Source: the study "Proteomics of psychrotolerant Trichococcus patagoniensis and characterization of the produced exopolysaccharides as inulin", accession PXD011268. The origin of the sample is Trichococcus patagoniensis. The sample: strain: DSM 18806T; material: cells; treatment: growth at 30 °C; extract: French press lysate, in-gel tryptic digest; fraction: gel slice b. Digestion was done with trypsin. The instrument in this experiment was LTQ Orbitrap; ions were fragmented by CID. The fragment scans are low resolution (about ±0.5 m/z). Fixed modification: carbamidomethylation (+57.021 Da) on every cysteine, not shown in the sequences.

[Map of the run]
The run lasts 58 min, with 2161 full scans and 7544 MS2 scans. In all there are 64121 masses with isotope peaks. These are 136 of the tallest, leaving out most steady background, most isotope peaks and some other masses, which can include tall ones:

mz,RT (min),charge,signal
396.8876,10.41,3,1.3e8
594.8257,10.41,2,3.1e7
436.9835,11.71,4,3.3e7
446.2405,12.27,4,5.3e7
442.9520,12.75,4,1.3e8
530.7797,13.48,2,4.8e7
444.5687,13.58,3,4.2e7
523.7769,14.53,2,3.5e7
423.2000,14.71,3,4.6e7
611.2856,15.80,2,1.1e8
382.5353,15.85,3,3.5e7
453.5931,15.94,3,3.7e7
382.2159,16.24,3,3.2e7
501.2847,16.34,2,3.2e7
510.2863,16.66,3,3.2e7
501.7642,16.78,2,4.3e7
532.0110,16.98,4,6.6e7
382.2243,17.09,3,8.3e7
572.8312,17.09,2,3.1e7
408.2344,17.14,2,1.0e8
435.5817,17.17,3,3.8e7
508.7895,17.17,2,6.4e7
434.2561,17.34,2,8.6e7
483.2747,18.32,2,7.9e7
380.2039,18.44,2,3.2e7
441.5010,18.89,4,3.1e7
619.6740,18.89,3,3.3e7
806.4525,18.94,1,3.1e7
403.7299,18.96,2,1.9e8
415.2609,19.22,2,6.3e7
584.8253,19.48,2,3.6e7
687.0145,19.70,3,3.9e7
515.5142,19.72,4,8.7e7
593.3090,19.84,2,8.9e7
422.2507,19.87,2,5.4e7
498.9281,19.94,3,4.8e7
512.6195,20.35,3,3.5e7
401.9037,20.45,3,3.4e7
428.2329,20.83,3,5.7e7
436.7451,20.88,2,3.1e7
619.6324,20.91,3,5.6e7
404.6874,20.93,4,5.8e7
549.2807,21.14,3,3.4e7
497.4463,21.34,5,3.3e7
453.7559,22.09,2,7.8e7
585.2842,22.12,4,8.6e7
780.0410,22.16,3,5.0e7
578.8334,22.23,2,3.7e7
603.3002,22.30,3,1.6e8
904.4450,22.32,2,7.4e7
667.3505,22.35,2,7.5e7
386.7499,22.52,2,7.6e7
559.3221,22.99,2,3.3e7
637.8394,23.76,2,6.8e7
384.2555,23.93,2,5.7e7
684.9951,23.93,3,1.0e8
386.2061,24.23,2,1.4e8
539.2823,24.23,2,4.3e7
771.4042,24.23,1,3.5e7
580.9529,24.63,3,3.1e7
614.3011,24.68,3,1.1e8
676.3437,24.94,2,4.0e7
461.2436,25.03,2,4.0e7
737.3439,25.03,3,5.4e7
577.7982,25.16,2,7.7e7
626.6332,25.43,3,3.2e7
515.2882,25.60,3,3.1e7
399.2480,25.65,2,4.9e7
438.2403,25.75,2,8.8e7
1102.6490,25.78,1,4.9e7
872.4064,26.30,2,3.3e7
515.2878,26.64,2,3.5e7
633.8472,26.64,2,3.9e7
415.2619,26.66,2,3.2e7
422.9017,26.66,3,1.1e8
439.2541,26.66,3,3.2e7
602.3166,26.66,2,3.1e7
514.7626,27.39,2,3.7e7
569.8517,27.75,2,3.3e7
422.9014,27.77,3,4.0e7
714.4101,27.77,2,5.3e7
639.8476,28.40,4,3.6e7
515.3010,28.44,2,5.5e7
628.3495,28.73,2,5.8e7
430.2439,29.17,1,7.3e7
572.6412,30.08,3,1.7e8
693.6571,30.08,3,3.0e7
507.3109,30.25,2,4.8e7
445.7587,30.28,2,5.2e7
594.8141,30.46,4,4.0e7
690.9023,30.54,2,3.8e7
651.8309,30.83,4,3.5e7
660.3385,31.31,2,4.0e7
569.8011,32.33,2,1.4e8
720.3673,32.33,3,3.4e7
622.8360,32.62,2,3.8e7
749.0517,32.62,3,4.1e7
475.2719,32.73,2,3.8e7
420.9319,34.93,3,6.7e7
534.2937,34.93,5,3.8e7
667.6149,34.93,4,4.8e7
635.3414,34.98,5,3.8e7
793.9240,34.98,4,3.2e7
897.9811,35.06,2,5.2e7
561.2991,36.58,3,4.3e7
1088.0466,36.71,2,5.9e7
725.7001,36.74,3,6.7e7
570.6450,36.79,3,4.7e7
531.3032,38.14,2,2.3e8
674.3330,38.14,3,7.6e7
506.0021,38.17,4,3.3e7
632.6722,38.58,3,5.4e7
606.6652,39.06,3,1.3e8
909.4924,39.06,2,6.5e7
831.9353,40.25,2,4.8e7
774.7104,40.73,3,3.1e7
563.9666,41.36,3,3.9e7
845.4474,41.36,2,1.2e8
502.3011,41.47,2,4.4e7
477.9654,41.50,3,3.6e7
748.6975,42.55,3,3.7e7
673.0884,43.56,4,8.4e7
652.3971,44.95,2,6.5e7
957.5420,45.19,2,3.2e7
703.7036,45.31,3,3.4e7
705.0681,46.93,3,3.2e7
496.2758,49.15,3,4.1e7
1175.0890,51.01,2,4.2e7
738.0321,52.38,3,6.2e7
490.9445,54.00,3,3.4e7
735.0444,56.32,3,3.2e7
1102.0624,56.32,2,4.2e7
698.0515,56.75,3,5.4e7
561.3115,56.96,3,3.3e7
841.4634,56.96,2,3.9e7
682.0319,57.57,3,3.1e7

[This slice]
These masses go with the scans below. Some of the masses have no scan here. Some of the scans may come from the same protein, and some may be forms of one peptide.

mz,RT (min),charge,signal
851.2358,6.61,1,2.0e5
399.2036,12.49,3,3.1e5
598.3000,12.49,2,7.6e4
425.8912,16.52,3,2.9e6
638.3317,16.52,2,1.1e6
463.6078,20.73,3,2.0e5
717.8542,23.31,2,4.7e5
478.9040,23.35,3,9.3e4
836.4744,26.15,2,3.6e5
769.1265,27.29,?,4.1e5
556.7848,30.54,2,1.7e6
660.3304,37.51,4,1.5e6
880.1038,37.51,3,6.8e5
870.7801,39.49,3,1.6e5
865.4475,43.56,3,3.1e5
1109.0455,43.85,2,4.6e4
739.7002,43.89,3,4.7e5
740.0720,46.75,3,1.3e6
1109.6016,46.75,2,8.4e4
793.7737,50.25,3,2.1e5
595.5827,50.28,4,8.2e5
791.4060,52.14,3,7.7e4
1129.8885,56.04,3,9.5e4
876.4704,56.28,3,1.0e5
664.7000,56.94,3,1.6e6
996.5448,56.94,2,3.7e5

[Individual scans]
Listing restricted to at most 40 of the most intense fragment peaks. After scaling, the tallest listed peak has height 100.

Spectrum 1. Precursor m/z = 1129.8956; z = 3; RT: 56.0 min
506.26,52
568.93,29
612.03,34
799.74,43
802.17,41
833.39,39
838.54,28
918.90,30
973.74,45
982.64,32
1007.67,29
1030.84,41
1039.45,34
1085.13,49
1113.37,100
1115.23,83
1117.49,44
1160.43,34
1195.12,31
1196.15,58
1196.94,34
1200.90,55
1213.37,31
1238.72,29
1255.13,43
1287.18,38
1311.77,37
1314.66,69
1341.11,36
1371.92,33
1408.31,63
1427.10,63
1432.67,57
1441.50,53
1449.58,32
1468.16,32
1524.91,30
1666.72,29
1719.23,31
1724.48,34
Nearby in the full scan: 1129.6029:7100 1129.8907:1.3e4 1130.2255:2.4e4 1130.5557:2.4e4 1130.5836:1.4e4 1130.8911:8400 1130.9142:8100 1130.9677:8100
First choice: QPQVGNTIEDQVVENLSLISSEEGDSLPAYR (confidence 60%)
Protein: Putative transcriptional regulator (C8U37_1332, A0A2T5I7Z6), if the peptide is right
Interpreted peaks:
* 1432.67 = b27-H2O²⁺
* 1441.50 = b27²⁺
* 506.26 = y4
* 1039.45 = b19²⁺
* 1468.16 = y27²⁺
* 1007.67 = y9
* 568.93 = y10²⁺
* 838.54 = b8

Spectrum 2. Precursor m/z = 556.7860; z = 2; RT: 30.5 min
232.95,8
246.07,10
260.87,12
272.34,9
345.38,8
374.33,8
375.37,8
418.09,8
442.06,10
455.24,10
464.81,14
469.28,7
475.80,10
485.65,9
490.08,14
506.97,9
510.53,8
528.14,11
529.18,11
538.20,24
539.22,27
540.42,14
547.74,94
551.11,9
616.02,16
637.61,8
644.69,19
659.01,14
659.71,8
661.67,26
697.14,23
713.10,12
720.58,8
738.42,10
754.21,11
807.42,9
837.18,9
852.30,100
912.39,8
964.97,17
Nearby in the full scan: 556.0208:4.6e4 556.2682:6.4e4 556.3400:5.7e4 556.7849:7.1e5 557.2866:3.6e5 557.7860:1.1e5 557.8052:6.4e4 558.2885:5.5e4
First choice: FLSQFDVKE (confidence 98%)
Protein: Phenylalanine--tRNA ligase alpha subunit (pheS, A0A2T5IKL1)
Interpreted peaks:
* 852.30 = y7
* 547.74 = p-H2O²⁺
* 490.08 = y4
* 260.87 = b2
* 837.18 = b7
* 232.95 = a2
* 374.33 = y6-H2O²⁺

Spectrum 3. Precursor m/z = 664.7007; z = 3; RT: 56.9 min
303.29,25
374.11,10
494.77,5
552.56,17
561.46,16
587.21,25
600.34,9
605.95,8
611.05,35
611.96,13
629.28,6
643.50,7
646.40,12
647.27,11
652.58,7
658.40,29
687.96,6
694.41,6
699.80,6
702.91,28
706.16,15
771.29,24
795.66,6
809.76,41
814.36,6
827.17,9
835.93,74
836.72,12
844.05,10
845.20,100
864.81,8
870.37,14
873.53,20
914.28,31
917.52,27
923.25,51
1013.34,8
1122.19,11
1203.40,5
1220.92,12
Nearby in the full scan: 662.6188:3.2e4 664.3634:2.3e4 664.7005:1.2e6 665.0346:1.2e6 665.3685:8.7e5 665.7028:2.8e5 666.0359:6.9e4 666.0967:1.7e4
First choice: ASYPSTVLMTAVLANVAGVK (confidence 90%)
Protein: Histidinol dehydrogenase (hisD, A0A2T5IDB5)
Interpreted peaks:
* 845.20 = b17²⁺
* 835.93 = y17²⁺
* 923.25 = b19²⁺
* 809.76 = b16²⁺
* 611.05 = b12²⁺
* 914.28 = b19-H2O²⁺
* 658.40 = y7
* 917.52 = y18²⁺
* 587.21 = y6
* 771.29 = y8
* 552.56 = b11-H2O²⁺
* 561.46 = b11²⁺
* 706.16 = b7
* 870.37 = y9
* 374.11 = y4
* 864.81 = b18-H2O²⁺
* 694.41 = b14-H2O²⁺
* 1203.40 = b12-H2O

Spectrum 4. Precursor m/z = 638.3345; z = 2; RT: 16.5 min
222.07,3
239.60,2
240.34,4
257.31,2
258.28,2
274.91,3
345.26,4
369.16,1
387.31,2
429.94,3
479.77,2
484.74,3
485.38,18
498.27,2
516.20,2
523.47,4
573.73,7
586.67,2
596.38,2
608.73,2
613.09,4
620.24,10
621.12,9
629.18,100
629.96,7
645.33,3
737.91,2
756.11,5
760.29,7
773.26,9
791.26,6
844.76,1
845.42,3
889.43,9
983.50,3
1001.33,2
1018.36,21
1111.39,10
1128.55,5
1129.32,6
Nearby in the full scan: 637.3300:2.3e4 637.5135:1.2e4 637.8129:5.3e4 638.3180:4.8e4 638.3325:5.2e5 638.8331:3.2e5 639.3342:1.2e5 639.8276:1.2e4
First choice: EKEEFQPIQK (confidence 99%)
Protein: Cysteine--tRNA ligase (cysS, A0A2T5IJH0)
Interpreted peaks:
* 629.18 = p-H2O²⁺
* 1018.36 = y8
* 485.38 = y4
* 1111.39 = b9-H2O
* 773.26 = b6-H2O
* 889.43 = y7
* 760.29 = y6
* 573.73 = y9²⁺
* 1129.32 = b9
* 791.26 = b6
* 1128.55 = y9-H2O
* 613.09 = y5
* 983.50 = b8-H2O
* 645.33 = b5-H2O
* 274.91 = y2
* 498.27 = b4-H2O
* 516.20 = b4

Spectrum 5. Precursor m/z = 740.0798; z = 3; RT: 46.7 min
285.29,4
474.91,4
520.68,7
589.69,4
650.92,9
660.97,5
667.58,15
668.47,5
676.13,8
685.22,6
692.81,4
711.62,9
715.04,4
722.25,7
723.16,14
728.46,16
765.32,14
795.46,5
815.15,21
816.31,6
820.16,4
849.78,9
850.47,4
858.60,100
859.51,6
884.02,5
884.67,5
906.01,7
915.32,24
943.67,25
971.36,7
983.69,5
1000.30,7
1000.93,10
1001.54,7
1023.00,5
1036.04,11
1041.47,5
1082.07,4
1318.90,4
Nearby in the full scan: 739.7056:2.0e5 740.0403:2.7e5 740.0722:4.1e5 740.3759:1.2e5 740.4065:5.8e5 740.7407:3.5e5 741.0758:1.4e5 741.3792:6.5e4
First choice: FANGLSVNDFLRPNSVLNLK (confidence 90%)
Protein: Histidinol dehydrogenase (hisD, A0A2T5IDB5)
Interpreted peaks:
* 858.60 = y15²⁺
* 943.67 = y17²⁺
* 915.32 = y16²⁺
* 815.15 = y14²⁺
* 667.58 = y18³⁺ or b12²⁺
* 765.32 = y13²⁺
* 1036.04 = y19²⁺
* 1000.93 = y18²⁺
* 849.78 = y15-H2O²⁺ or y15-NH3²⁺
* 650.92 = y11²⁺
* 906.01 = y16-H2O²⁺
* 884.67 = y8

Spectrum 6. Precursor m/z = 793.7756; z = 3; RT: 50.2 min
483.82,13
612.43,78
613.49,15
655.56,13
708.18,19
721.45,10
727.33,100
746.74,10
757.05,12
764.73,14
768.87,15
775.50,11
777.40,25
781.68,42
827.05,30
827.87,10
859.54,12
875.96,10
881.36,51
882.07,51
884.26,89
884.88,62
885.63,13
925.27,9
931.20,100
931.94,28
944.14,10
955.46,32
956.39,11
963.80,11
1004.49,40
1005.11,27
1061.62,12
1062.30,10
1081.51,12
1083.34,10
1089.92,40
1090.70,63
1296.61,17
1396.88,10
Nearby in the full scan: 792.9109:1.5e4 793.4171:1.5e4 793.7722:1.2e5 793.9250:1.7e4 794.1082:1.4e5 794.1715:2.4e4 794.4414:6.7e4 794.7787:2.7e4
First choice: SLGNFVTVHDILKEVDPQVLR (confidence 99%)
Protein: Cysteine--tRNA ligase (cysS, A0A2T5IJH0)
Interpreted peaks:
* 727.33 = y6
* 931.20 = y16²⁺
* 884.26 = b16²⁺
* 612.43 = y5
* 881.36 = y15²⁺
* 781.68 = y13²⁺
* 1004.49 = y17²⁺
* 1089.92 = y19²⁺
* 955.46 = y8 or b9
* 827.05 = b15²⁺
* 777.40 = b14²⁺
* 708.18 = y18³⁺
* 1296.61 = b12
* 768.87 = b14-NH3²⁺ or b14-H2O²⁺
* 613.49 = y5 M+1
* 764.73 = y20³⁺
* 655.56 = y11²⁺
* 1061.62 = y18²⁺
* 1081.51 = y19-NH3²⁺ or y19-H2O²⁺
* 875.96 = b16-NH3²⁺ or b16-H2O²⁺

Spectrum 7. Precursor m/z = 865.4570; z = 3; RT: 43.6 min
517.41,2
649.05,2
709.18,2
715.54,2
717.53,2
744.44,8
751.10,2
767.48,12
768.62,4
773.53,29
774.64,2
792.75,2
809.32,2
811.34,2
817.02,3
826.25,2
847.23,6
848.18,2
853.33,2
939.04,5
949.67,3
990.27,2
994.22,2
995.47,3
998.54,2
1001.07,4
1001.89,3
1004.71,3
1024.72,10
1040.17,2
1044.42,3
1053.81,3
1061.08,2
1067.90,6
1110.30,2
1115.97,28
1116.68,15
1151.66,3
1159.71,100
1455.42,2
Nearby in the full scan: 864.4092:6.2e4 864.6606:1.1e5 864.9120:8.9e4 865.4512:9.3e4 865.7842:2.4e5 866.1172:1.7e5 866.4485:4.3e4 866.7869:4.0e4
First choice: YISPGSLMIVGNRNDIQEFALEK (confidence 90%)
Protein: Putative transcriptional regulator (C8U37_1332, A0A2T5I7Z6)
Interpreted peaks:
* 1159.71 = y21²⁺
* 773.53 = y21³⁺
* 1115.97 = y20²⁺
* 767.48 = y13²⁺
* 744.44 = y20³⁺
* 939.04 = y16²⁺
* 995.47 = y17²⁺
* 817.02 = y14²⁺

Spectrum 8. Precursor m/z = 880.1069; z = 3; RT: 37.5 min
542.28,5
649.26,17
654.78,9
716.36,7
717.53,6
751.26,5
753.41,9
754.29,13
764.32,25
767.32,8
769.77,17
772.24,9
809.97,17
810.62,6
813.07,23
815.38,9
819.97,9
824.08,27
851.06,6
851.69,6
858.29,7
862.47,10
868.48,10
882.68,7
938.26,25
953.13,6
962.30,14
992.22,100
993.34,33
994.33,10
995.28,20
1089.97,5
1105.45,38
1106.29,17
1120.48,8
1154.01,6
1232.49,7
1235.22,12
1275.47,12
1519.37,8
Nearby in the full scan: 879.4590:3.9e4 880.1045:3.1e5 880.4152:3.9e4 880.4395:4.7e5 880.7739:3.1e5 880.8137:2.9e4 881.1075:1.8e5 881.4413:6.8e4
First choice: SDEIRDYLKDQGIILDDTSQGTR (confidence 99%)
Protein: Cysteine--tRNA ligase (cysS, A0A2T5IJH0)
Interpreted peaks:
* 992.22 = y9 or b8
* 1105.45 = y10
* 824.08 = y15²⁺ or b14²⁺
* 938.26 = b16²⁺
* 764.32 = y7
* 813.07 = y21³⁺
* 995.28 = b17²⁺
* 649.26 = y6
* 1106.29 = y10 M+1
* 962.30 = y17²⁺
* 1235.22 = b10
* 1275.47 = y12
* 1120.48 = b9
* 767.32 = b13²⁺
* 716.36 = b6
* 1232.49 = b22²⁺
* 851.06 = y22³⁺
* 1089.97 = b19²⁺

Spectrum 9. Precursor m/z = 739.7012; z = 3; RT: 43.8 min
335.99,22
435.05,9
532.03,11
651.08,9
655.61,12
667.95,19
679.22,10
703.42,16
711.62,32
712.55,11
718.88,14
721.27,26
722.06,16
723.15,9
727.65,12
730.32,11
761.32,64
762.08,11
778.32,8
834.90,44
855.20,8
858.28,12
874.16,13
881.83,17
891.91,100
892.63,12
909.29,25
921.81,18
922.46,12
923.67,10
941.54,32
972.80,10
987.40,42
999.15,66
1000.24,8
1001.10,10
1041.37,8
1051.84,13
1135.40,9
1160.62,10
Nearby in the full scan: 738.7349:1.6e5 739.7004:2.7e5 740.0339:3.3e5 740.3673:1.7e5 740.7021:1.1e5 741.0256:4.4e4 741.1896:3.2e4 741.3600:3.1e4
First choice: GYDVNFVSNFTDVDDKIIR (confidence 99%)
Protein: Cysteine--tRNA ligase (cysS, A0A2T5IJH0)
Interpreted peaks:
* 891.91 = y15²⁺
* 999.15 = y17²⁺
* 761.32 = y13²⁺
* 834.90 = y14²⁺
* 711.62 = y12²⁺
* 941.54 = y16²⁺
* 909.29 = b16²⁺
* 335.99 = b3
* 858.28 = y7
* 730.32 = b13²⁺
* 679.22 = b6-NH3
* 435.05 = b4
* 778.32 = b7-NH3 or b14-H2O²⁺

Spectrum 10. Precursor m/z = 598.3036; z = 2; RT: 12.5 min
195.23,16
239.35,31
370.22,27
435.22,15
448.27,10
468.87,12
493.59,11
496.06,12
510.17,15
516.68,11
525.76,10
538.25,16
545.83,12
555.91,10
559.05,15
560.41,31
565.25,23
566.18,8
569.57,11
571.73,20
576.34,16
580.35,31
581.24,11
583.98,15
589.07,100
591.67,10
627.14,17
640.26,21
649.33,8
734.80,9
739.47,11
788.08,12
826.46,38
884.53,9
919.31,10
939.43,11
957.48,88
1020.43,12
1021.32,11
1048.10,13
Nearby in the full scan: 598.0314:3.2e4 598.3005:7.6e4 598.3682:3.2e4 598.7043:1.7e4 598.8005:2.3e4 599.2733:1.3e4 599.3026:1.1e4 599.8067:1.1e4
First choice: THMSVASVAHR (confidence 99%)
Protein: Putative transcriptional regulator (C8U37_1332, A0A2T5I7Z6)
Interpreted peaks:
* 589.07 = p-H2O²⁺
* 957.48 = y9
* 826.46 = y8
* 239.35 = b2
* 370.22 = b3
* 640.26 = y6
* 627.14 = b6
* 538.25 = b5-H2O
* 939.43 = y9-H2O
* 739.47 = y7
* 884.53 = b9

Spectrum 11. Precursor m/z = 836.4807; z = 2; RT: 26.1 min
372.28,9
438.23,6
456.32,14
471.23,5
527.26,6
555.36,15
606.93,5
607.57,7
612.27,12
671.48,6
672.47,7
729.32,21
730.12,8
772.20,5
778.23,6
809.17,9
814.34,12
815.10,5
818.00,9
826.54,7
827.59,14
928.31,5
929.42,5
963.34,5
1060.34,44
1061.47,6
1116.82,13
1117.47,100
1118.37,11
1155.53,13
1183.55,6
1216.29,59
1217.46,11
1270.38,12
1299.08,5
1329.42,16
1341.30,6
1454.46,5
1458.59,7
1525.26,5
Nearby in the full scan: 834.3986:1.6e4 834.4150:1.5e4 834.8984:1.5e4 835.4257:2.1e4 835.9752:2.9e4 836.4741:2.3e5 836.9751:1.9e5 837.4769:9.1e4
First choice: VDKIVGPGNQYVALAK (confidence 99%)
Protein: Histidinol dehydrogenase (hisD, A0A2T5IDB5)
Interpreted peaks:
* 1117.47 = y11
* 1216.29 = y12
* 1060.34 = y10
* 729.32 = y14²⁺
* 1329.42 = y13
* 555.36 = b5
* 827.59 = p-H2O²⁺
* 456.32 = b4
* 612.27 = b6
* 1270.38 = b12
* 1217.46 = y12 M+1
* 1118.37 = y11 M+1
* 527.26 = a5
* 1341.30 = b13
* 438.23 = b4-H2O
* 1061.47 = y10 M+1
* 1454.46 = b14
* 963.34 = y9

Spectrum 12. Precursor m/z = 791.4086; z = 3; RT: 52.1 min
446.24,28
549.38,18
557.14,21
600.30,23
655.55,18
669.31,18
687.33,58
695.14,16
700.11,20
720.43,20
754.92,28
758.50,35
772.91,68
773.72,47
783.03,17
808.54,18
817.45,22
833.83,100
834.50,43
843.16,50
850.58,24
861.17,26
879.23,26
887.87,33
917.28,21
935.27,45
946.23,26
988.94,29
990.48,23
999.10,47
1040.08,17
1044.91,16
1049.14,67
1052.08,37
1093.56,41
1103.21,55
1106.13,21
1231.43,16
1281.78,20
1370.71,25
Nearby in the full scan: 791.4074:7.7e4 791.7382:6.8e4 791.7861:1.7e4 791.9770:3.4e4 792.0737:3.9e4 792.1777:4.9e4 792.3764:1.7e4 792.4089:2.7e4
First choice: EVAEKFIAAFYEDTAALQVEK (confidence 99%)
Protein: Cysteine--tRNA ligase (cysS, A0A2T5IJH0)
Interpreted peaks:
* 1049.14 = b19²⁺
* 687.33 = y6
* 843.16 = b15²⁺
* 935.27 = b17²⁺
* 834.50 = b15-H2O²⁺ or y15²⁺
* 758.50 = y7
* 879.23 = b16²⁺
* 990.48 = b18-H2O²⁺
* 817.45 = b7
* 557.14 = b5
* 700.11 = b12²⁺
* 669.31 = y6-H2O
* 1040.08 = b19-H2O²⁺

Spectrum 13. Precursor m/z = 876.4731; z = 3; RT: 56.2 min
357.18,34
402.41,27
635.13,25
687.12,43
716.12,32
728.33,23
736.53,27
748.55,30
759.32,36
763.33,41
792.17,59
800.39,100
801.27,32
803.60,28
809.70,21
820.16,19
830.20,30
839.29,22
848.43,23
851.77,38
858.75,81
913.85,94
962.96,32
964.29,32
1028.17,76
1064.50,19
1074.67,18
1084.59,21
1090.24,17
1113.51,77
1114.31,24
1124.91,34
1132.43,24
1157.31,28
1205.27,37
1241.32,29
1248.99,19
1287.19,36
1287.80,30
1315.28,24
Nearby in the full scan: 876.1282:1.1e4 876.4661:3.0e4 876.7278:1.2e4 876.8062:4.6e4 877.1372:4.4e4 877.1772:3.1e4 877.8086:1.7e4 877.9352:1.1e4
First choice: VVLDDSAQTVQLADAGMLLDLGAIAK (confidence 90%)
Protein: FAD:protein FMN transferase (C8U37_11115, A0A2T5IJD5)
Interpreted peaks:
* 800.39 = y8
* 1113.51 = b22²⁺
* 687.12 = y7
* 801.27 = y8 M+1
* 964.29 = y19²⁺
* 1287.80 = y13
* 1241.32 = b25²⁺
* 402.41 = y4
* 736.53 = y15²⁺
* 728.33 = b14²⁺
* 1084.59 = y11-NH3

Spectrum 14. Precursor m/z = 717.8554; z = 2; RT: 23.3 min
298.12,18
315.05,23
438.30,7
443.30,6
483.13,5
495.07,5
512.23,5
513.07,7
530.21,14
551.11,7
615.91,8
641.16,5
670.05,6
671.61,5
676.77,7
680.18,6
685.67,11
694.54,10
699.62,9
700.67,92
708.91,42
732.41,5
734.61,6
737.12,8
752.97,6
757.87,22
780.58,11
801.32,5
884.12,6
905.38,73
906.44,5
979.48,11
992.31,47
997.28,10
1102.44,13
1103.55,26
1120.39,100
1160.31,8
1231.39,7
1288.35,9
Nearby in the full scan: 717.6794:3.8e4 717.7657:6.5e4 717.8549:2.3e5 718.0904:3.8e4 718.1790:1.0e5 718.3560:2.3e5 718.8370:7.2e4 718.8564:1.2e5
First choice: WQQSPAGELYQK (confidence 99%)
Protein: Histidinol dehydrogenase (hisD, A0A2T5IDB5)
Interpreted peaks:
* 1120.39 = y10
* 905.38 = y8
* 992.31 = y9
* 708.91 = p-H2O²⁺
* 315.05 = b2
* 298.12 = b2-NH3
* 530.21 = b4
* 1102.44 = y10-H2O
* 979.48 = b9-H2O
* 997.28 = b9
* 1288.35 = b11
* 1160.31 = b10
* 615.91 = y11-H2O²⁺
* 513.07 = b4-NH3
* 551.11 = y4
* 438.30 = y3
* 1231.39 = y11-NH3
* 884.12 = b8
* 512.23 = b4-H2O
* 906.44 = y8 M+1

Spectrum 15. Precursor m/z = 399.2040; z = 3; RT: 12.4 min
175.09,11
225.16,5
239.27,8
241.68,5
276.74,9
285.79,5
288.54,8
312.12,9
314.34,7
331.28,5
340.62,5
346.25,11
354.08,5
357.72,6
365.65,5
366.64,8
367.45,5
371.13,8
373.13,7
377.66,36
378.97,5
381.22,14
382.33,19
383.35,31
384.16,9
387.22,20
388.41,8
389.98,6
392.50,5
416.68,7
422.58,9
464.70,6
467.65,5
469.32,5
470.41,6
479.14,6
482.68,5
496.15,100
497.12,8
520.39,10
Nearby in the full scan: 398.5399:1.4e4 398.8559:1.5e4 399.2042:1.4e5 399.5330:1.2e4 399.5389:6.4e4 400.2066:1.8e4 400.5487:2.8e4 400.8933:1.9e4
First choice: THMSVASVAHR (confidence 95%)
Protein: Putative transcriptional regulator (C8U37_1332, A0A2T5I7Z6)
Interpreted peaks:
* 383.35 = y3
* 175.09 = y1
* 312.12 = y2
* 384.16 = y3 M+1
* 239.27 = b2

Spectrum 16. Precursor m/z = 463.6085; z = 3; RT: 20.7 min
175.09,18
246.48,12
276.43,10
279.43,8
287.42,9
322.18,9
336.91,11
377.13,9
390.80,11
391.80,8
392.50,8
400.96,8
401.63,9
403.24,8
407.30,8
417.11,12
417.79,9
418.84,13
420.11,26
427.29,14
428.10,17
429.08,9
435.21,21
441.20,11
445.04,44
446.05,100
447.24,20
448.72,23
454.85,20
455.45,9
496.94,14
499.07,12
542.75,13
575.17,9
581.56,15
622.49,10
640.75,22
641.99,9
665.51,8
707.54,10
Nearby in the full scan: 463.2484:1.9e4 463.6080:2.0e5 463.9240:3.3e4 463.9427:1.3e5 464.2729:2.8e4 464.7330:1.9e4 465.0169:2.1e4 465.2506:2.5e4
First choice: no peptide assigned

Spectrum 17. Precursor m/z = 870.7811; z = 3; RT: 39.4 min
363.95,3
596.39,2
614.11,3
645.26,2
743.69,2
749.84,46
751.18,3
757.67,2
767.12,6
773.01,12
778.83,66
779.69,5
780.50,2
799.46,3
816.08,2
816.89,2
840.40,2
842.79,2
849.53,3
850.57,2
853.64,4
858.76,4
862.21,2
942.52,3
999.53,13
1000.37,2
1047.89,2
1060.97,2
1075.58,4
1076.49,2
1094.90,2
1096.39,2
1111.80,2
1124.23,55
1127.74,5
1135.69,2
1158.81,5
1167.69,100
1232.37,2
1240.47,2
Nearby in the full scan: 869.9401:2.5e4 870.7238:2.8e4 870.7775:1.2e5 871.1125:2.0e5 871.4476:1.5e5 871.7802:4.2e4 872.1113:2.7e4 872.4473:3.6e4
Compared with scan 7, the neutral mass is about 15.97 Da heavier. Shared peaks include scan 7's y14²⁺. Moved by the same mass, divided by the ion's charge: that scan's y20²⁺ to 1124.23, y20³⁺ to 749.84, y21²⁺ to 1167.69, y21³⁺ to 778.83.
First choice: YISPGSLM[+15.9949]IVGNRNDIQEFALEK (confidence 90%)
Protein: Putative transcriptional regulator (C8U37_1332, A0A2T5I7Z6)
Interpreted peaks:
* 1167.69 = y21²⁺
* 778.83 = y21³⁺
* 1124.23 = y20²⁺
* 749.84 = y20³⁺
* 773.01 = y21-H2O³⁺
* 816.89 = y14²⁺

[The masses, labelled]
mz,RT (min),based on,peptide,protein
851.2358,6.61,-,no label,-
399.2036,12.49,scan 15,THMSVASVAHR,Putative transcriptional regulator (A0A2T5I7Z6)
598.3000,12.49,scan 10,THMSVASVAHR,Putative transcriptional regulator (A0A2T5I7Z6)
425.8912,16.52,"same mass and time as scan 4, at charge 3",EKEEFQPIQK,cysS
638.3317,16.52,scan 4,EKEEFQPIQK,cysS
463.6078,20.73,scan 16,no label,-
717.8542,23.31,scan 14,WQQSPAGELYQK,hisD
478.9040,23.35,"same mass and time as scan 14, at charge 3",WQQSPAGELYQK,hisD
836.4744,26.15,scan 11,VDKIVGPGNQYVALAK,hisD
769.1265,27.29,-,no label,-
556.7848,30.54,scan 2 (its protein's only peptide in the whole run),FLSQFDVKE,pheS (rests on one peptide)
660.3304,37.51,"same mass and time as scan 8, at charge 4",SDEIRDYLKDQGIILDDTSQGTR,cysS
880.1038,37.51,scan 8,SDEIRDYLKDQGIILDDTSQGTR,cysS
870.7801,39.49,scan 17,YISPGSLM[+15.9949]IVGNRNDIQEFALEK,Putative transcriptional regulator (A0A2T5I7Z6)
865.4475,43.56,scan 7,YISPGSLMIVGNRNDIQEFALEK,Putative transcriptional regulator (A0A2T5I7Z6)
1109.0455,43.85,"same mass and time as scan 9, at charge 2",GYDVNFVSNFTDVDDKIIR,cysS
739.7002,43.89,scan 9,GYDVNFVSNFTDVDDKIIR,cysS
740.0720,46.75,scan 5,FANGLSVNDFLRPNSVLNLK,hisD
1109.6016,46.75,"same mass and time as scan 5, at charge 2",FANGLSVNDFLRPNSVLNLK,hisD
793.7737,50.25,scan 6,SLGNFVTVHDILKEVDPQVLR,cysS
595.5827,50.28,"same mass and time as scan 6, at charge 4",SLGNFVTVHDILKEVDPQVLR,cysS
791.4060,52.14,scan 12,EVAEKFIAAFYEDTAALQVEK,cysS
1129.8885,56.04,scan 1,QPQVGNTIEDQVVENLSLISSEEGDSLPAYR (uncertain),"Putative transcriptional regulator (A0A2T5I7Z6), if the peptide is right"
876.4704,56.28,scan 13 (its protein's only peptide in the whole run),VVLDDSAQTVQLADAGMLLDLGAIAK,FAD:protein FMN transferase (A0A2T5IJD5) (rests on one peptide)
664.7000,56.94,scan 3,ASYPSTVLMTAVLANVAGVK,hisD
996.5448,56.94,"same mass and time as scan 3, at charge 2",ASYPSTVLMTAVLANVAGVK,hisD

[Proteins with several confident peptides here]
- Scans 3, 5, 11 and 14: 4 peptides of Histidinol dehydrogenase (hisD, A0A2T5IDB5). These scans cover residues 93-104, 120-139, 190-205 and 362-381 of its 416 residues.
- Scans 4, 6, 8, 9 and 12: 5 peptides of Cysteine--tRNA ligase (cysS, A0A2T5IJH0). These scans cover residues 11-20, 58-76, 87-107, 275-295 and 444-466 of its 470 residues.
- Scans 7, 10, 15 and 17: 2 peptides of Putative transcriptional regulator (C8U37_1332, A0A2T5I7Z6). These scans cover residues 112-134 and 265-275 of its 440 residues. Scan 1 may belong here too.